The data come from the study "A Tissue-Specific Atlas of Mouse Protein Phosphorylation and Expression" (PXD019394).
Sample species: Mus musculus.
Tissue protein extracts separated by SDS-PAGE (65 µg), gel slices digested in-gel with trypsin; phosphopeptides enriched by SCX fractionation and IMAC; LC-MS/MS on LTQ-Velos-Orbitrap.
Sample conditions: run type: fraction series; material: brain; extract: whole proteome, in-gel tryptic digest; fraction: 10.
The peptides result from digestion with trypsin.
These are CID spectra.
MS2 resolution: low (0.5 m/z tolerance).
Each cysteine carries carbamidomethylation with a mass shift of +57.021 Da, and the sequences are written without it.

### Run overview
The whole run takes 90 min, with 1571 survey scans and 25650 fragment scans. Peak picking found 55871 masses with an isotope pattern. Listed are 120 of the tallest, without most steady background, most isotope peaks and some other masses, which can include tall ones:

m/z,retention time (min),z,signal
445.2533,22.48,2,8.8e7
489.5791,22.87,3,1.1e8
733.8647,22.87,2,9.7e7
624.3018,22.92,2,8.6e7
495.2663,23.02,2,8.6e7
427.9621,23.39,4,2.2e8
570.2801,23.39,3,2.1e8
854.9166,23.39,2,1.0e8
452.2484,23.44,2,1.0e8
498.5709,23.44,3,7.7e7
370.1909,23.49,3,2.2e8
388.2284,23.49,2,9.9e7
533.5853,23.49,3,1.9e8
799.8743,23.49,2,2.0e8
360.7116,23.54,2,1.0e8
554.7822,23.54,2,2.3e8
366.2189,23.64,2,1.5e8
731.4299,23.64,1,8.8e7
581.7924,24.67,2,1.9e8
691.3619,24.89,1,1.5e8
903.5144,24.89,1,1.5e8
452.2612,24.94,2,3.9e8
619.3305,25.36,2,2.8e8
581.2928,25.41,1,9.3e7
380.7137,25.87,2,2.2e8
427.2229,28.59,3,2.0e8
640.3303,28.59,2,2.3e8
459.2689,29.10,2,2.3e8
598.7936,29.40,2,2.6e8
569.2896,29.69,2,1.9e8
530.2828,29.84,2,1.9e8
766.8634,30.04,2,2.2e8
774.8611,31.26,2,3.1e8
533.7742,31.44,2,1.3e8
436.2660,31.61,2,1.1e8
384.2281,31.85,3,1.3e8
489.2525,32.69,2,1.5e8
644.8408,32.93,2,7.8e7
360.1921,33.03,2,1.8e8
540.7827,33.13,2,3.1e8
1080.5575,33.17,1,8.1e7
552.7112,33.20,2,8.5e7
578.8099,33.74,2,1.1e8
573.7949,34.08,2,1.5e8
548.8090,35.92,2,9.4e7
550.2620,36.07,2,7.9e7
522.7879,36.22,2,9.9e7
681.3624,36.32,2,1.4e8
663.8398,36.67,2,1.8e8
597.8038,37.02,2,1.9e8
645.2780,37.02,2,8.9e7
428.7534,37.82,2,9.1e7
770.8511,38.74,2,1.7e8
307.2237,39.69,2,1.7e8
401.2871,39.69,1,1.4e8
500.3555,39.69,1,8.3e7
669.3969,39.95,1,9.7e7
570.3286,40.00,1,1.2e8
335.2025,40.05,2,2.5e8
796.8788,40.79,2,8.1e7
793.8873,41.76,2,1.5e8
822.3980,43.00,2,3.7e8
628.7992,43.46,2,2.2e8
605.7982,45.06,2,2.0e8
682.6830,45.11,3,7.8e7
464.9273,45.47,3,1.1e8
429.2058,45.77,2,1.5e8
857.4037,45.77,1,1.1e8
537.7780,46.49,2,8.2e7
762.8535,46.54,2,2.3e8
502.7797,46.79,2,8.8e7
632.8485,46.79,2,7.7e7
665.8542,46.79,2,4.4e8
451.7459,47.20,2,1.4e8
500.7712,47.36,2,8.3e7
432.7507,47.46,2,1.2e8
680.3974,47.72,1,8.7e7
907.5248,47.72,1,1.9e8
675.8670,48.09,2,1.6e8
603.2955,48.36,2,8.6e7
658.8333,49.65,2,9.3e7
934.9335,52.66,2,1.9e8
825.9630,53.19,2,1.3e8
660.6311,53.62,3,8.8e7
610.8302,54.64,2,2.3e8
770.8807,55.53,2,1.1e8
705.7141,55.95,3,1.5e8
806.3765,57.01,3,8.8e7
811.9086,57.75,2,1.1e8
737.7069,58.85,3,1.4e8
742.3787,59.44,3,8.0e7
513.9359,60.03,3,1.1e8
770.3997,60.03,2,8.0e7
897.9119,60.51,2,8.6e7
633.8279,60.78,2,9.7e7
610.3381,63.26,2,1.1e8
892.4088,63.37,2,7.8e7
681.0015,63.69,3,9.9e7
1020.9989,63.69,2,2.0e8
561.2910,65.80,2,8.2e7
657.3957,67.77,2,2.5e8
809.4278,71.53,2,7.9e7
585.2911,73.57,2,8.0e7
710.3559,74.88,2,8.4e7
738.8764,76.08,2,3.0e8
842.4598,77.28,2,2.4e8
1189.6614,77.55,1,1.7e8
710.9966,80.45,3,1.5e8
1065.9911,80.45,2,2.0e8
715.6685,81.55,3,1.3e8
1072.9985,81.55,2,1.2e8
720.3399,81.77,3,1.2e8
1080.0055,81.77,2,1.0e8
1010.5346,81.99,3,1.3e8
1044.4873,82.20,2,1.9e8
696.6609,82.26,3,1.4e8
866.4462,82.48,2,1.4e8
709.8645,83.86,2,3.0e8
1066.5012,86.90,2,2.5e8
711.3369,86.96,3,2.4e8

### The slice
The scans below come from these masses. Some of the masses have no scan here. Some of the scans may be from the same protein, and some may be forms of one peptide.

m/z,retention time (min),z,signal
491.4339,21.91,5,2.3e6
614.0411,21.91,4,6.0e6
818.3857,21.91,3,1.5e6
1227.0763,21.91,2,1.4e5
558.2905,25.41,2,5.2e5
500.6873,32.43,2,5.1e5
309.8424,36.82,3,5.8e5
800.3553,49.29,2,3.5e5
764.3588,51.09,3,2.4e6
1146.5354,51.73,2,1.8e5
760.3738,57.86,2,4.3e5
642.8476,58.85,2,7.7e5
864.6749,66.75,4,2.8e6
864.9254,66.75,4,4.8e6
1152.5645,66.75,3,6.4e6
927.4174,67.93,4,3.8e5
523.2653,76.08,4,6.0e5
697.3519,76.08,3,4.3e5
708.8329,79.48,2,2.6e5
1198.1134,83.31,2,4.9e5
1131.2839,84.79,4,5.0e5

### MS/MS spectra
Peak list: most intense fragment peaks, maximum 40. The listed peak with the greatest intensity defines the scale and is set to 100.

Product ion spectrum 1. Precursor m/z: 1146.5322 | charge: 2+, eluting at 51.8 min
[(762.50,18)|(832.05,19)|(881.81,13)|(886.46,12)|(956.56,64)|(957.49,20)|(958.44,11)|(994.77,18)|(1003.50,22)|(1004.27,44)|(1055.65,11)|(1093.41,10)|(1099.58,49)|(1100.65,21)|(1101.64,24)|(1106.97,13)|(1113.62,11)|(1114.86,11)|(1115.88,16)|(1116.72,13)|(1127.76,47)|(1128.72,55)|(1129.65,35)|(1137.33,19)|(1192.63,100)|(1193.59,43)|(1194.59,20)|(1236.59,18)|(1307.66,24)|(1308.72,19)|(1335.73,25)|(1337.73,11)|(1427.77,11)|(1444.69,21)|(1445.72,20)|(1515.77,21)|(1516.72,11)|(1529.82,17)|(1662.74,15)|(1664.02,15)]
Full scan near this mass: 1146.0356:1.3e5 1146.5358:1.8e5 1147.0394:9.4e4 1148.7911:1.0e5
Labelled peaks: {"762.50": "y7", "832.05": "y15^2+", "956.56": "y9", "957.49": "y9 isotope", "994.77": "b19^2+ or y18-H2O^2+", "1003.50": "y18^2+", "1055.65": "y10", "1099.58": "b10", "1100.65": "b10 isotope", "1137.33": "prec-H2O^2+", "1192.63": "y11", "1193.59": "y11 isotope", "1236.59": "b11", "1307.66": "y12", "1308.72": "y12 isotope", "1335.73": "b12", "1444.69": "y13", "1445.72": "y13 isotope", "1515.77": "y14", "1516.72": "y14 isotope", "1529.82": "b14", "1662.74": "y15"}
Ranking: {"GLDMLVFAHDHVGHGQSEGER selected as M+1": "99%"}
Source protein: Monoglyceride lipase (Mgll, O35678)

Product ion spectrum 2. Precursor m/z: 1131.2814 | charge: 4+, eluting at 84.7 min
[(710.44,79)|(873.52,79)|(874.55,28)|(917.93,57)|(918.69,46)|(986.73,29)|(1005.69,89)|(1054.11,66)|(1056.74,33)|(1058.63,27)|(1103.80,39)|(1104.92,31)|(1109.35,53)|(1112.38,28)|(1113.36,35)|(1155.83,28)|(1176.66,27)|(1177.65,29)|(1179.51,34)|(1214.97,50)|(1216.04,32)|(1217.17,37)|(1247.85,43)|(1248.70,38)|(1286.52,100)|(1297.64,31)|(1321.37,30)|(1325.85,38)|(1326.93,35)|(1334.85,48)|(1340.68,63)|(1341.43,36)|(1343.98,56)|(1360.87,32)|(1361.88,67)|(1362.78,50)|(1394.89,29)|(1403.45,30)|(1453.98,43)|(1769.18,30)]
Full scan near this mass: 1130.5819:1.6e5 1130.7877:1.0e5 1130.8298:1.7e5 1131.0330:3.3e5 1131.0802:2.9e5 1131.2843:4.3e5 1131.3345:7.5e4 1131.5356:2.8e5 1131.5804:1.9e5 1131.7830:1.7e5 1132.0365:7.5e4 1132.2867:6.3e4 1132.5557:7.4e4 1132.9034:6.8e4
Labelled peaks: {"710.44": "y5", "873.52": "y6", "874.55": "y6 isotope", "986.73": "y7", "1005.69": "y16^2+", "1321.37": "b24^2+"}
Ranking: {"VSDTVVEPYNATLSVHQLVENTDETYSIDN(+0.98)EALYDICFR selected as M+1": "45%", "VSDTVVEPYNATLSVHQ(+0.98)LVENTDETYSIDNEALYDICFR selected as M+1": "10%", "VSDTVVEPYN(+0.98)ATLSVHQLVENTDETYSIDN(+0.98)EALYDICFR": "10%", "VSDTVVEPYNATLSVHQLVEN(+0.98)TDETYSIDN(+0.98)EALYDICFR": "5%"}
Source protein: Tubulin beta-2A chain (Tubb2a, Q7TMM9), if the peptide is right

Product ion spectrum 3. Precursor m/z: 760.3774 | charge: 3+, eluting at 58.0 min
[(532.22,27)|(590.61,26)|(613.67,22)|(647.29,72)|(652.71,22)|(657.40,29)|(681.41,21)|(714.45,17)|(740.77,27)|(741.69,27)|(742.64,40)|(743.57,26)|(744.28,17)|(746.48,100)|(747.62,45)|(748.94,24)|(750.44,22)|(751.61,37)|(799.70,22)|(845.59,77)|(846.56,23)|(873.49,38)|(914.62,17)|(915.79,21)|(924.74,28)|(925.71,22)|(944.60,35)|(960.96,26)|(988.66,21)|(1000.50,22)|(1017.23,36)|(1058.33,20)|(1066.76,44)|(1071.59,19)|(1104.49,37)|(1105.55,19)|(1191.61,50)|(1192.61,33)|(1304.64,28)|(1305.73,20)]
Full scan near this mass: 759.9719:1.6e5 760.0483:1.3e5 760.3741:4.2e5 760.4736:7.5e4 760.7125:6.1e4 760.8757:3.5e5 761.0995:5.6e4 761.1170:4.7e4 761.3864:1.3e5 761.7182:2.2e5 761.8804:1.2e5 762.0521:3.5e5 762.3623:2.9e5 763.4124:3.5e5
Labelled peaks: {"613.67": "b12^2+", "681.41": "y6", "799.70": "b15^2+", "924.74": "b17^2+", "1017.23": "b19^2+", "1066.76": "b20^2+"}
Ranking: {"GAHGIIVVYDVTDQ(+0.98)ESYANVK": "30%", "GAHGIIVVYDVTDQESYANVK selected as M+1": "10%"}
The 1 Da shift has two readings: isotope or deamidation.
Source protein: Ras-related protein Rab-1B (Rab1b, Q9D1G1), if the peptide is right

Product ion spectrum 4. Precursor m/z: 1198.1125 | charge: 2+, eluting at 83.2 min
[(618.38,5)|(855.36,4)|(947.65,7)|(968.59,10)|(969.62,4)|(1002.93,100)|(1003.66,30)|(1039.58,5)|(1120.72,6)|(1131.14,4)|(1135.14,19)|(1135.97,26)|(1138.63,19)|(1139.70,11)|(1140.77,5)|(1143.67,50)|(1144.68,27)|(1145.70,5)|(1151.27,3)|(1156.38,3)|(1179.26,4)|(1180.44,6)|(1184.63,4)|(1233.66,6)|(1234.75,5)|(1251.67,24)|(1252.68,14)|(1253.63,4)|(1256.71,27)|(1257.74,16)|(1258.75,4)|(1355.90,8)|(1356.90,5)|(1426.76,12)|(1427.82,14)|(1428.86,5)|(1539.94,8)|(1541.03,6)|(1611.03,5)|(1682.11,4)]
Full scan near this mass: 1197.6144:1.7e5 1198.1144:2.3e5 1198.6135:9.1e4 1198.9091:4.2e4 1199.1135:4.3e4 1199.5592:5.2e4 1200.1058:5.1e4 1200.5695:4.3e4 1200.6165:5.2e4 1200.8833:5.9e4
Labelled peaks: {"618.38": "y5", "855.36": "b10", "947.65": "y8", "968.59": "b11", "969.62": "b11 isotope", "1002.93": "y20^2+", "1039.58": "b12", "1120.72": "b13-H2O", "1131.14": "y23-H2O^2+", "1138.63": "b13", "1139.70": "b13 isotope", "1143.67": "y10", "1144.68": "y10 isotope", "1233.66": "b14-H2O", "1251.67": "b14", "1252.68": "b14 isotope", "1256.71": "y11", "1257.74": "y11 isotope", "1355.90": "y12", "1356.90": "y12 isotope", "1426.76": "y13", "1427.82": "y13 isotope", "1539.94": "y14", "1541.03": "y14 isotope", "1611.03": "y15", "1682.11": "y16"}
Ranking: {"N(+0.98)SGMPPGAAAIAVLPVTLDTPMNR selected as M+1": "90%"}
Source protein: Dihydropteridine reductase (Qdpr, Q8BVI4)

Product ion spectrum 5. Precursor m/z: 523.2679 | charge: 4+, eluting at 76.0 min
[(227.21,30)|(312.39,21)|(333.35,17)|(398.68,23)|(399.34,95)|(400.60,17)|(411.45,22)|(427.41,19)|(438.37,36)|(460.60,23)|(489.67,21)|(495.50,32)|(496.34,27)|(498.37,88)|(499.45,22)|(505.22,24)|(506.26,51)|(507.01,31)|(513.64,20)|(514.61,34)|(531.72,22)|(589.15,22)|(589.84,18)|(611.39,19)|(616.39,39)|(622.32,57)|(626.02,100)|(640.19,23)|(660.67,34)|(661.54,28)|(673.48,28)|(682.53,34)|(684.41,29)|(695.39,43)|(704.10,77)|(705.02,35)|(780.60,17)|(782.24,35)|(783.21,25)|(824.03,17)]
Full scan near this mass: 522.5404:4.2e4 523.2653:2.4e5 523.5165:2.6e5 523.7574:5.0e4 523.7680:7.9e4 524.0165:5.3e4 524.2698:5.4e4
Labelled peaks: {"227.21": "b2", "312.39": "y2", "399.34": "y3", "427.41": "b4", "489.67": "b9^2+", "498.37": "y4", "499.45": "y4 isotope", "589.15": "y15^3+", "611.39": "b6-NH3", "622.32": "y16^3+", "626.02": "y10^2+", "660.67": "b12^2+", "673.48": "y11-H2O^2+", "682.53": "y11^2+", "684.41": "y5", "704.10": "b13^2+"}
Ranking: {"PEVTNSVLHEVNSWVSHR": "99%"}
Source protein: Monoglyceride lipase (Mgll, O35678)

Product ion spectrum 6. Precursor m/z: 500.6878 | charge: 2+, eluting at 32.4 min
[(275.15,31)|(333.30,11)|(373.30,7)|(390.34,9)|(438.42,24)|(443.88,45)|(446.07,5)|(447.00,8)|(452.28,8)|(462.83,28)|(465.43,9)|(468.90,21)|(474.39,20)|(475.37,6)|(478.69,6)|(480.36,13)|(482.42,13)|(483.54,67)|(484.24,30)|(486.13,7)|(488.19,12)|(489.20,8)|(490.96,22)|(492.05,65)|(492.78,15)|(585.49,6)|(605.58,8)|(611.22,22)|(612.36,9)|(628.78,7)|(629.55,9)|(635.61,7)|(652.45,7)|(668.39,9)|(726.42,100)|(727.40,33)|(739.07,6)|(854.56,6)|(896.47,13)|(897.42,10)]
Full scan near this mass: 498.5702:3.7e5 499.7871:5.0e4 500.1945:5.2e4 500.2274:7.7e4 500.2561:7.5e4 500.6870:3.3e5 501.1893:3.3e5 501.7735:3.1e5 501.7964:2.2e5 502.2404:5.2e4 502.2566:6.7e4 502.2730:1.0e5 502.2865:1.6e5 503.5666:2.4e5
Labelled peaks: {"275.15": "b2", "333.30": "y2", "373.30": "b3-NH3", "390.34": "b3", "443.88": "y6^2+", "480.36": "y3", "492.05": "prec-H2O^2+", "668.39": "b5", "726.42": "y5", "727.40": "y5 isotope", "854.56": "b6"}
Ranking: {"NCDMM(+15.99)WK": "85%", "NCDM(+15.99)MWK": "10%"}
The fragments leave the site open.
Source protein: Dihydropteridine reductase (Qdpr, Q8BVI4)

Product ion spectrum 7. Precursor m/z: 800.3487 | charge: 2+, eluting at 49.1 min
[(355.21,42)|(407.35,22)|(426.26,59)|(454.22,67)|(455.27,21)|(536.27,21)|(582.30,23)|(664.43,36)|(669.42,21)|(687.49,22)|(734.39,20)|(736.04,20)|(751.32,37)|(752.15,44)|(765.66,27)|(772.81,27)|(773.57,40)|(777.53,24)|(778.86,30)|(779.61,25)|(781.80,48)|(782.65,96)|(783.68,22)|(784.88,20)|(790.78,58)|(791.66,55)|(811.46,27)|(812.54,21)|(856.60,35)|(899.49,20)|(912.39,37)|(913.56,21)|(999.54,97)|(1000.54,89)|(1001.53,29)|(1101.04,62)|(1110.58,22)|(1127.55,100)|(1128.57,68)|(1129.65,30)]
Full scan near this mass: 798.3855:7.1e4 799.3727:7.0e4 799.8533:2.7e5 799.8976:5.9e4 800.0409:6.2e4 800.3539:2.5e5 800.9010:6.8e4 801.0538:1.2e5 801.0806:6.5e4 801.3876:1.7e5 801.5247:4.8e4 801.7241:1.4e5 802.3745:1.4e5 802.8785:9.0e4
Labelled peaks: {"355.21": "b3-H2O", "407.35": "y3", "454.22": "b4-H2O", "536.27": "y4", "582.30": "b5-H2O", "664.43": "y5", "669.42": "b6-H2O", "687.49": "b6", "790.78": "prec-H2O^2+", "811.46": "y6", "912.39": "y7", "913.56": "y7 isotope", "999.54": "y8", "1110.58": "y9-NH3", "1127.55": "y9", "1128.57": "y9 isotope"}
Ranking: {"EQDVQSTFQEMEK selected as M+1": "80%"}
Source protein: 3-oxoacyl-[acyl-carrier-protein] reductase (Cbr4, Q91VT4), if the peptide is right

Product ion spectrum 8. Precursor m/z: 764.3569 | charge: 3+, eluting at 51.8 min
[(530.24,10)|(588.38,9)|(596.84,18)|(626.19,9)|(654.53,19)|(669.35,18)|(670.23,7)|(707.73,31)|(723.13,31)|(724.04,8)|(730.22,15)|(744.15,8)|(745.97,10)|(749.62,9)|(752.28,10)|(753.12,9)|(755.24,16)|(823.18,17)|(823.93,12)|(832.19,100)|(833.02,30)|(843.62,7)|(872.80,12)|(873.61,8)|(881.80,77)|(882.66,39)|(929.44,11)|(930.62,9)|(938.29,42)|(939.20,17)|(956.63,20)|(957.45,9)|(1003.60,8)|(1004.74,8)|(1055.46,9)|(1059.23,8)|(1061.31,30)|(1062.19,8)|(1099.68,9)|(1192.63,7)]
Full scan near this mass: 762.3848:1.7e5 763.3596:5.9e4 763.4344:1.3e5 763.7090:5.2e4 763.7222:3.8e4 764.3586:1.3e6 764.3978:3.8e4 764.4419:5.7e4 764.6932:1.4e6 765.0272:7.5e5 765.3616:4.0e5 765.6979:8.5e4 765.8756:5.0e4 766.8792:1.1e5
Labelled peaks: {"530.24": "b5", "596.84": "y11^2+", "654.53": "y12^2+", "707.73": "y19^3+", "723.13": "y13^2+", "749.62": "y14-H2O^2+", "823.18": "y15-H2O^2+", "832.19": "y15^2+", "881.80": "y16^2+", "938.29": "y17^2+", "956.63": "y9", "957.45": "y9 isotope", "1003.60": "y18^2+", "1055.46": "y10", "1059.23": "b20^2+", "1061.31": "y19^2+", "1099.68": "b10", "1192.63": "y11"}
Ranking: {"GLDMLVFAHDHVGHGQSEGER": "99%"}
Source protein: Monoglyceride lipase (Mgll, O35678)

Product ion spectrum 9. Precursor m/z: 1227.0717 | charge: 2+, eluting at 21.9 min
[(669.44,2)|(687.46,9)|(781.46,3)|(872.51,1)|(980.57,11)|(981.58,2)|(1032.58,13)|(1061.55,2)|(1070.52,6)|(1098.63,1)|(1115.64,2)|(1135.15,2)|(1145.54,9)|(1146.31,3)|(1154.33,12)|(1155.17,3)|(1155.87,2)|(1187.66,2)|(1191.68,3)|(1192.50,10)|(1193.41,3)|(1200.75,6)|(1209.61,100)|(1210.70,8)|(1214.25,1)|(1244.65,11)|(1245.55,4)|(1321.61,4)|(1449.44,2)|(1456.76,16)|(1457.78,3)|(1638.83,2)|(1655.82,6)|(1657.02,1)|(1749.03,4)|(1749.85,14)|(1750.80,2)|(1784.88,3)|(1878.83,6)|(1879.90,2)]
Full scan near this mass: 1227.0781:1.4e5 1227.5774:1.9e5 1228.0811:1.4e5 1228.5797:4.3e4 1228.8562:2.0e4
Labelled peaks: {"687.46": "y6", "781.46": "b7-NH3", "980.57": "b9-NH3", "981.58": "b9-NH3 isotope", "1070.52": "y19^2+", "1115.64": "y10", "1154.33": "y21-H2O^2+ or b21^2+", "1191.68": "b11-H2O", "1192.50": "b11-NH3", "1193.41": "b11-NH3 isotope", "1209.61": "b11", "1210.70": "b11 isotope", "1244.65": "y11", "1245.55": "y11 isotope", "1321.61": "b12-NH3", "1456.76": "y13", "1457.78": "y13 isotope", "1638.83": "y15-NH3", "1655.82": "y15", "1749.85": "b16-NH3", "1750.80": "b16-NH3 isotope", "1784.88": "y16", "1878.83": "b17-NH3", "1879.90": "b17-NH3 isotope"}
Ranking: {"QGKPEEEAKPDEQGQDEGKPEK": "90%"}
Source protein: Transcription elongation factor A protein-like 3 (Tceal3, Q8R0A5)

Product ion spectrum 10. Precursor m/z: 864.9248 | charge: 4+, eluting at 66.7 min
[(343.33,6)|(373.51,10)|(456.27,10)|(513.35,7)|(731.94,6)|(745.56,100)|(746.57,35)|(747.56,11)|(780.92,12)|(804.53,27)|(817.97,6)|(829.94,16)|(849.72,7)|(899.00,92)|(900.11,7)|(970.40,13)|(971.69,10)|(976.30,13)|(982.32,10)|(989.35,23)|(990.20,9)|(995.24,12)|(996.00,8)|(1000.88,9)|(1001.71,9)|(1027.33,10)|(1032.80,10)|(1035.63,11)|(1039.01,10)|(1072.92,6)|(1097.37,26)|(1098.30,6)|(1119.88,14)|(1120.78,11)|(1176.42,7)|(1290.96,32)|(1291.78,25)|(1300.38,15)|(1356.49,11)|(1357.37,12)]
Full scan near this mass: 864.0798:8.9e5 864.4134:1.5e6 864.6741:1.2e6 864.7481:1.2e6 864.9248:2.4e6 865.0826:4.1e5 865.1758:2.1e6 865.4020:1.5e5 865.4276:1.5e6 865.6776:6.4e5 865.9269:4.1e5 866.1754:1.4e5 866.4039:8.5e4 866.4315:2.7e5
Labelled peaks: {"343.33": "b3", "373.51": "y7^2+", "456.27": "b4", "513.35": "b5", "745.56": "y7", "746.57": "y7 isotope", "1000.88": "y27^3+", "1290.96": "y12 or b23-H2O^2+", "1356.49": "b24^2+"}
Ranking: {"GWVLGPNNYYSFASQQQKPEDSTIPSTELAK selected as M+1": "20%", "GWVLGPN(+0.98)NYYSFASQQQKPEDSTIPSTELAK": "10%", "GWVLGPNN(+0.98)YYSFASQQQKPEDSTIPSTELAK": "10%", "GWVLGPNNYYSFASQ(+0.98)QQKPEDSTIPSTELAK": "5%"}
Source protein: 26S proteasome non-ATPase regulatory subunit 8 (Psmd8, Q9CX56), if the peptide is right

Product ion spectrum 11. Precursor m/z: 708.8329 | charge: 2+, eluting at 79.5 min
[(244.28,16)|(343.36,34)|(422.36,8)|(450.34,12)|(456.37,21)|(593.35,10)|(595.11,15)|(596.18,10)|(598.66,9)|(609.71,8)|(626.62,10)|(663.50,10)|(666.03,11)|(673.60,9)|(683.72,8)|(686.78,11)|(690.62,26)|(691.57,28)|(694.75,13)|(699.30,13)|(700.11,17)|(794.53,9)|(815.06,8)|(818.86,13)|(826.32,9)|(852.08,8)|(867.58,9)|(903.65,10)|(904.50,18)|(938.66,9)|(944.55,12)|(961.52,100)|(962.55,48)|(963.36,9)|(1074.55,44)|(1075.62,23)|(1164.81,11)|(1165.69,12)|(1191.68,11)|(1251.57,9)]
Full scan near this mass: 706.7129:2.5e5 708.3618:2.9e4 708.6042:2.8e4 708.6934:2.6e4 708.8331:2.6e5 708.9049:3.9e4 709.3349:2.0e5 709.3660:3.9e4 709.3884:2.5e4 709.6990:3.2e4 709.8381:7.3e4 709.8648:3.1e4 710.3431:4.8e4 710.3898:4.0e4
Labelled peaks: {"244.28": "b2", "343.36": "b3", "456.37": "b4", "700.11": "prec-H2O^2+", "904.50": "y7", "961.52": "y8", "962.55": "y8 isotope", "1074.55": "y9", "1075.62": "y9 isotope", "1251.57": "b11"}
Ranking: {"GWVLGPNNYYSF": "99%"}
Source protein: 26S proteasome non-ATPase regulatory subunit 8 (Psmd8, Q9CX56)

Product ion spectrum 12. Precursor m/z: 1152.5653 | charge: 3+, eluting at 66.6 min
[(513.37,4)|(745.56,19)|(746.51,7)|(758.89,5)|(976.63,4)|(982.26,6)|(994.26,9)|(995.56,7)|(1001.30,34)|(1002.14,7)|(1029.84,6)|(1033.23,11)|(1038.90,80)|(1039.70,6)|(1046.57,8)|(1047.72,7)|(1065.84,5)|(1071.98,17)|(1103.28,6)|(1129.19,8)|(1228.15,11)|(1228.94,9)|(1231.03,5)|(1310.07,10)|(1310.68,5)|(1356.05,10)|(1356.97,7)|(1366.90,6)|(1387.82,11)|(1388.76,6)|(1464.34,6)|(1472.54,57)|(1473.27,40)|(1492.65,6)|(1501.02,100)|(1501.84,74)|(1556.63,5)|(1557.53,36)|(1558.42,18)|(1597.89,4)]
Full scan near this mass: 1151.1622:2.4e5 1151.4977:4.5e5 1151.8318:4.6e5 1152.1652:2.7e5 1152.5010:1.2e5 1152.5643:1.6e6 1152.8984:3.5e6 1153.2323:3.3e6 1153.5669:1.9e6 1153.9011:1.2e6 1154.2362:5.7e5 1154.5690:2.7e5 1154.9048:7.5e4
Labelled peaks: {"513.37": "b5", "745.56": "y7", "746.51": "y7 isotope", "994.26": "y18^2+", "1001.30": "y27^3+ or b9", "1029.84": "y19^2+", "1038.90": "y28^3+", "1046.57": "y10", "1071.98": "y29^3+", "1103.28": "y20^2+", "1228.15": "y22^2+", "1310.07": "y23^2+", "1356.05": "b24^2+", "1366.90": "y24^2+", "1387.82": "y13", "1388.76": "y13 isotope", "1472.54": "y26^2+", "1501.02": "y27^2+", "1556.63": "b14", "1557.53": "y28^2+", "1597.89": "y29-H2O^2+"}
Ranking: {"GWVLGPNNYYSFASQQQKPEDSTIPSTELAK": "90%"}
Source protein: 26S proteasome non-ATPase regulatory subunit 8 (Psmd8, Q9CX56)

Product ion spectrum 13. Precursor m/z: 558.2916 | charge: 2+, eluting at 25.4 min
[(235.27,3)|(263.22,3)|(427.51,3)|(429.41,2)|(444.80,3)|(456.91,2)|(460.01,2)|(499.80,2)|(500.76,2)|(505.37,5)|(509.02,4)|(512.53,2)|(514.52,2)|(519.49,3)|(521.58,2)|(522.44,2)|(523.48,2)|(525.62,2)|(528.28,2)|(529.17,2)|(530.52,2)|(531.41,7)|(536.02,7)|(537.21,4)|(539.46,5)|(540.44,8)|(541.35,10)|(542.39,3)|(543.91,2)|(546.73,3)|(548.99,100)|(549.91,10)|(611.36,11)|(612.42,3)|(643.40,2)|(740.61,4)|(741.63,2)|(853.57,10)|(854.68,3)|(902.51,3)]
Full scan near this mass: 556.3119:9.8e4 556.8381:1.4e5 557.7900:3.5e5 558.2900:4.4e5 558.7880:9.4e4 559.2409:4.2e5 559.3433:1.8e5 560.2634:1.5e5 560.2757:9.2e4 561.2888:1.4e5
Labelled peaks: {"235.27": "a2", "263.22": "b2", "505.37": "b4", "509.02": "y8^2+", "548.99": "prec-H2O^2+", "611.36": "y5", "612.42": "y5 isotope", "853.57": "y7", "854.68": "y7 isotope"}
Ranking: {"VYLEPEHTK": "95%"}
Source protein: MOB kinase activator 2 (Mob2, Q8VI63)

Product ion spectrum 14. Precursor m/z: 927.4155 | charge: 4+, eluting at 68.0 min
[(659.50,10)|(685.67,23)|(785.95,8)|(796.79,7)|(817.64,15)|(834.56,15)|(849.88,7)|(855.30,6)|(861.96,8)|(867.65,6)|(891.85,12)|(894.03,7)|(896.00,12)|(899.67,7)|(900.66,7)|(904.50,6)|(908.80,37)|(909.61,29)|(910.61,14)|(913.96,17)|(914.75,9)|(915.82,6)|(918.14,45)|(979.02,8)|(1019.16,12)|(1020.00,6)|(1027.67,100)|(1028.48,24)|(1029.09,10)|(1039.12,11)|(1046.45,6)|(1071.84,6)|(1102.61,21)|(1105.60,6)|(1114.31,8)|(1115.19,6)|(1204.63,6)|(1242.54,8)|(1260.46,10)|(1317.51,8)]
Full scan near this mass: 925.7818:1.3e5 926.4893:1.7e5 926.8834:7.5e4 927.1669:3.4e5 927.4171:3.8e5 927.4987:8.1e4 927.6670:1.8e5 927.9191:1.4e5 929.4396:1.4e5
Labelled peaks: {"659.50": "b12^2+", "685.67": "y23^3+", "785.95": "y17^2+", "796.79": "y26^3+", "834.56": "y27^3+", "849.88": "y19^2+", "867.65": "y28^3+", "979.02": "y22^2+", "1027.67": "y23^2+", "1317.51": "b12"}
Ranking: {"ETAVMDDLTEVLCSSPGNSGATGDGANSGASGAQNHVK selected as M+2": "70%", "ETAVMDDLTEVLCSSPGN(+0.98)SGATGDGANSGASGAQNHVK selected as M+1": "10%"}
The 1 Da shift has two readings: isotope or deamidation.
Source protein: MOB kinase activator 2 (Mob2, Q8VI63), if the peptide is right

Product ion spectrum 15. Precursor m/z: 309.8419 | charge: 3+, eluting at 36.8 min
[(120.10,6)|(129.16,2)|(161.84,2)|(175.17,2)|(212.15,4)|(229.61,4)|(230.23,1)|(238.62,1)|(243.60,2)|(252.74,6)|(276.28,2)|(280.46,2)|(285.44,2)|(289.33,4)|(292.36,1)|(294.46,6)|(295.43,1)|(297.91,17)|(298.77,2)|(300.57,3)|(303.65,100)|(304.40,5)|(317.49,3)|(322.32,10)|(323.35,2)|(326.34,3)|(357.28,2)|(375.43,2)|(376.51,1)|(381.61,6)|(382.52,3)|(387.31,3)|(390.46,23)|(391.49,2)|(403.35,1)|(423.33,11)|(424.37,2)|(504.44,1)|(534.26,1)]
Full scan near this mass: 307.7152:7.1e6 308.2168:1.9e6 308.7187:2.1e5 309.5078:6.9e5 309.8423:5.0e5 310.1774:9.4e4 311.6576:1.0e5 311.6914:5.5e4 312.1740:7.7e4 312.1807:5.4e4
Labelled peaks: {"252.74": "b4^2+", "276.28": "b2", "322.32": "y2", "326.34": "y5^2+", "390.46": "y6^2+", "423.33": "y3", "424.37": "y3 isotope"}
Ranking: {"FKVETFR selected as M+1": "85%", "FPLFTFR": "10%"}
Another sequence also explains some of the peaks.
Source protein: Phosphatidylethanolamine-binding protein 1 (Pebp1, P70296)

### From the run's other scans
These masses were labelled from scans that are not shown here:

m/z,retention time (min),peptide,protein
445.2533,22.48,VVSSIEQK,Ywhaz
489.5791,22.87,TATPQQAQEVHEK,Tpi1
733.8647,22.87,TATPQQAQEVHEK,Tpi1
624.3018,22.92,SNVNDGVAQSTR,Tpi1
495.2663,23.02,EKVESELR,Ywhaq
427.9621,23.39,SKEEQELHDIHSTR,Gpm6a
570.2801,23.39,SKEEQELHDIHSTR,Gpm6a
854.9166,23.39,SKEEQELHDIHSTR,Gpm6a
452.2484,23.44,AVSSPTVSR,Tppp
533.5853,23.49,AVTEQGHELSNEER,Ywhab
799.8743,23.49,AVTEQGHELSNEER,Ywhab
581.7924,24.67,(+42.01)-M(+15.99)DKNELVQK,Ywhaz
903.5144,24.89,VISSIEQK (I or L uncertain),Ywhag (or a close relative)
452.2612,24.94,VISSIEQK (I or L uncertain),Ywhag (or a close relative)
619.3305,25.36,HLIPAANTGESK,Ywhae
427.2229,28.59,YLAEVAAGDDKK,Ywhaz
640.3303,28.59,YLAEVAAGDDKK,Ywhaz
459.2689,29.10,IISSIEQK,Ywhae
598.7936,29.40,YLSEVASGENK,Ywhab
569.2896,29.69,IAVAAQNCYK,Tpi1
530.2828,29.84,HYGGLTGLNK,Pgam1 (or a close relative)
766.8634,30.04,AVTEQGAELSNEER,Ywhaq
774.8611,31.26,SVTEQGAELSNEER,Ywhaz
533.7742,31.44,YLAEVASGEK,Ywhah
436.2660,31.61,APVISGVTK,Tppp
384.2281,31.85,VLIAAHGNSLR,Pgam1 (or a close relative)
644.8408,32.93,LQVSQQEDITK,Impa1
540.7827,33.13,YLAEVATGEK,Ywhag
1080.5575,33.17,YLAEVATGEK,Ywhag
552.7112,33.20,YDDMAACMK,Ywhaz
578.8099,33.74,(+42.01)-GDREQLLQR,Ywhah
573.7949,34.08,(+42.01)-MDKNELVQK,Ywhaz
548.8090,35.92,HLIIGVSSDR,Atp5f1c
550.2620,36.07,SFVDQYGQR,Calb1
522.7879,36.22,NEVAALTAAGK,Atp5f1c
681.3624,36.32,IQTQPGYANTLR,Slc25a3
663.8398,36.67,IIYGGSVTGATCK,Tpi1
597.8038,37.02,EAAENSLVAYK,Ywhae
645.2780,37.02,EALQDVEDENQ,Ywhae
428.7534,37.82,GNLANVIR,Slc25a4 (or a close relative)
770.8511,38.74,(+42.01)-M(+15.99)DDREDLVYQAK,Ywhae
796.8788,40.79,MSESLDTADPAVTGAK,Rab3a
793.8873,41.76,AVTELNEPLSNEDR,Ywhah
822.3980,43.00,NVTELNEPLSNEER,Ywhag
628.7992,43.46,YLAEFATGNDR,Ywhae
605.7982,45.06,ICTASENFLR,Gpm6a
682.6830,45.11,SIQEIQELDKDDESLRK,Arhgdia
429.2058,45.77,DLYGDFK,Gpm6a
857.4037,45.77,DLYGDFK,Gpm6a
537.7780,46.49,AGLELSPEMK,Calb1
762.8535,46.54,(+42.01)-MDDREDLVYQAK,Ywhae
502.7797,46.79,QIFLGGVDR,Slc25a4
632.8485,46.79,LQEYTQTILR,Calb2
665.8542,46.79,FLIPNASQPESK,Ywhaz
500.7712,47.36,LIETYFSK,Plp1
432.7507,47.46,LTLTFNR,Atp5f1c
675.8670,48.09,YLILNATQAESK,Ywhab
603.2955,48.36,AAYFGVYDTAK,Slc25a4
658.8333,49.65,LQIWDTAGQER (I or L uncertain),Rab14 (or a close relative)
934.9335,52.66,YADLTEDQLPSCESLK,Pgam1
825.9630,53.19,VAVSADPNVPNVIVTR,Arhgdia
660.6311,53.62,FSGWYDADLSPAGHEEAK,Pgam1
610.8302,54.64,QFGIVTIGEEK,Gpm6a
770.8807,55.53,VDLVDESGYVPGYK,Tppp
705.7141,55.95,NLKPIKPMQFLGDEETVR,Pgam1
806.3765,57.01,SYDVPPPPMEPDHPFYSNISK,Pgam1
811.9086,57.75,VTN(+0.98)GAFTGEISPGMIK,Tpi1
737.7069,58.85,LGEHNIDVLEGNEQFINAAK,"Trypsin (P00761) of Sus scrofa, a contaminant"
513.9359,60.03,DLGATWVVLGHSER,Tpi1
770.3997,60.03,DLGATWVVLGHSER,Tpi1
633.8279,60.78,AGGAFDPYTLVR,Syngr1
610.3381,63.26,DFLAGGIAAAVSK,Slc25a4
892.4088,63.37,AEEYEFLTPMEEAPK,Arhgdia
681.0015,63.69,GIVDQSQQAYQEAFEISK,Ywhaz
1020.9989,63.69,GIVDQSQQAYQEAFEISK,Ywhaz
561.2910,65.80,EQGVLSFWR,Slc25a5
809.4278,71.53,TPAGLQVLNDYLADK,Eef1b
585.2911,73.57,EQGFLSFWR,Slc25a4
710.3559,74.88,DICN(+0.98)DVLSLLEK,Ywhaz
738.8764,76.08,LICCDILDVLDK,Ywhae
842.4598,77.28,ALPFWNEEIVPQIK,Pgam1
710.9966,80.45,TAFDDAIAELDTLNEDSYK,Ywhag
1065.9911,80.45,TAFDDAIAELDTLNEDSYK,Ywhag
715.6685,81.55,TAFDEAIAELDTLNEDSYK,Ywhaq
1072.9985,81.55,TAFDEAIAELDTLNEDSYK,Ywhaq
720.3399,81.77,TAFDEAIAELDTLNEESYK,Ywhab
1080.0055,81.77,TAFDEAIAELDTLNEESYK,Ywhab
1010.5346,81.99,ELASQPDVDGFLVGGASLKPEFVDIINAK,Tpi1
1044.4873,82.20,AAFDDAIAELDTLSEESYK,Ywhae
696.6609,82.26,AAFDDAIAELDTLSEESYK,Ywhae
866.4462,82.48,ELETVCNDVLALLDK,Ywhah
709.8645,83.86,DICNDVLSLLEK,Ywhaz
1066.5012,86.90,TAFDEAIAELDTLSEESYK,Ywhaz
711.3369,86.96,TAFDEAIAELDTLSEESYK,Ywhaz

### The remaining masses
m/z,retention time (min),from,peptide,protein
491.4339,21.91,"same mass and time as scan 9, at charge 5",QGKPEEEAKPDEQGQDEGKPEK,Tceal3
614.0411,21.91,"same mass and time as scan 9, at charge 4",QGKPEEEAKPDEQGQDEGKPEK,Tceal3
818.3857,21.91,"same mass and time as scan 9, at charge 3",QGKPEEEAKPDEQGQDEGKPEK,Tceal3
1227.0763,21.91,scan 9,QGKPEEEAKPDEQGQDEGKPEK,Tceal3
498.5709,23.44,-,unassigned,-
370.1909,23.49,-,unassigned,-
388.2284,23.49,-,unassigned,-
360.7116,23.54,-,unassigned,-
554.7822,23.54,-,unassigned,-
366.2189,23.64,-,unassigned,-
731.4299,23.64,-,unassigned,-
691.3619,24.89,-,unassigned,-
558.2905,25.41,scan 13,VYLEPEHTK,Mob2
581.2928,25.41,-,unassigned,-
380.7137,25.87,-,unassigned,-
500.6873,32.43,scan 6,NCDMM(+15.99)WK (site uncertain),Qdpr
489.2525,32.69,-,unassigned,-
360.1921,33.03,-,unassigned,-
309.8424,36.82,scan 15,FKVETFR selected as M+1,Pebp1
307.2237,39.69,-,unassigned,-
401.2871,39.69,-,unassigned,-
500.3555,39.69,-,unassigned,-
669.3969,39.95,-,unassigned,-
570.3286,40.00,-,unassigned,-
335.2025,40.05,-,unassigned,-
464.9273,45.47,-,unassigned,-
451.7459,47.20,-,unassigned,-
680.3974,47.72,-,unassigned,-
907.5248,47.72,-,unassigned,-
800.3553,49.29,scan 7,EQDVQSTFQEMEK selected as M+1 (uncertain),"Cbr4, if the peptide is right"
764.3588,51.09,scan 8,GLDMLVFAHDHVGHGQSEGER,Mgll
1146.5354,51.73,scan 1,GLDMLVFAHDHVGHGQSEGER selected as M+1,Mgll
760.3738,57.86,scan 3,GAHGIIVVYDVTDQ(+0.98)ESYANVK (only a guess),"Rab1b, if the peptide is right"
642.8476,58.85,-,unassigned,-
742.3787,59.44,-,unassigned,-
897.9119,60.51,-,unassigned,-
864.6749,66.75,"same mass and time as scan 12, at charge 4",GWVLGPNNYYSFASQQQKPEDSTIPSTELAK,Psmd8
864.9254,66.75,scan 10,GWVLGPNNYYSFASQQQKPEDSTIPSTELAK selected as M+1 (only a guess),"Psmd8, if the peptide is right"
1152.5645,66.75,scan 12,GWVLGPNNYYSFASQQQKPEDSTIPSTELAK,Psmd8
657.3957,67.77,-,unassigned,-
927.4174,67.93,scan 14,ETAVMDDLTEVLCSSPGNSGATGDGANSGASGAQNHVK selected as M+2 (uncertain),"Mob2, if the peptide is right"
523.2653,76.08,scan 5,PEVTNSVLHEVNSWVSHR,Mgll
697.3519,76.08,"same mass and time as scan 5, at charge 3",PEVTNSVLHEVNSWVSHR,Mgll
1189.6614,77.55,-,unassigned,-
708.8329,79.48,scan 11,GWVLGPNNYYSF,Psmd8
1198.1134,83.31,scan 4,N(+0.98)SGMPPGAAAIAVLPVTLDTPMNR selected as M+1,Qdpr
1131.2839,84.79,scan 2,VSDTVVEPYNATLSVHQLVENTDETYSIDN(+0.98)EALYDICFR selected as M+1 (only a guess),"Tubb2a, if the peptide is right"

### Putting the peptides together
- Scans 1, 5 and 8: 2 peptides of Monoglyceride lipase (Mgll, O35678). These scans cover residues 67-87 and 276-293 of its 303 residues.
- Scans 4 and 6: 2 peptides of Dihydropteridine reductase (Qdpr, Q8BVI4). These scans cover residues 100-106 and 165-188 of its 241 residues.
- Scans 11 and 12: 2 peptides of 26S proteasome non-ATPase regulatory subunit 8 (Psmd8, Q9CX56). These scans cover residues 310-340 of its 353 residues. Scan 10 may belong here too.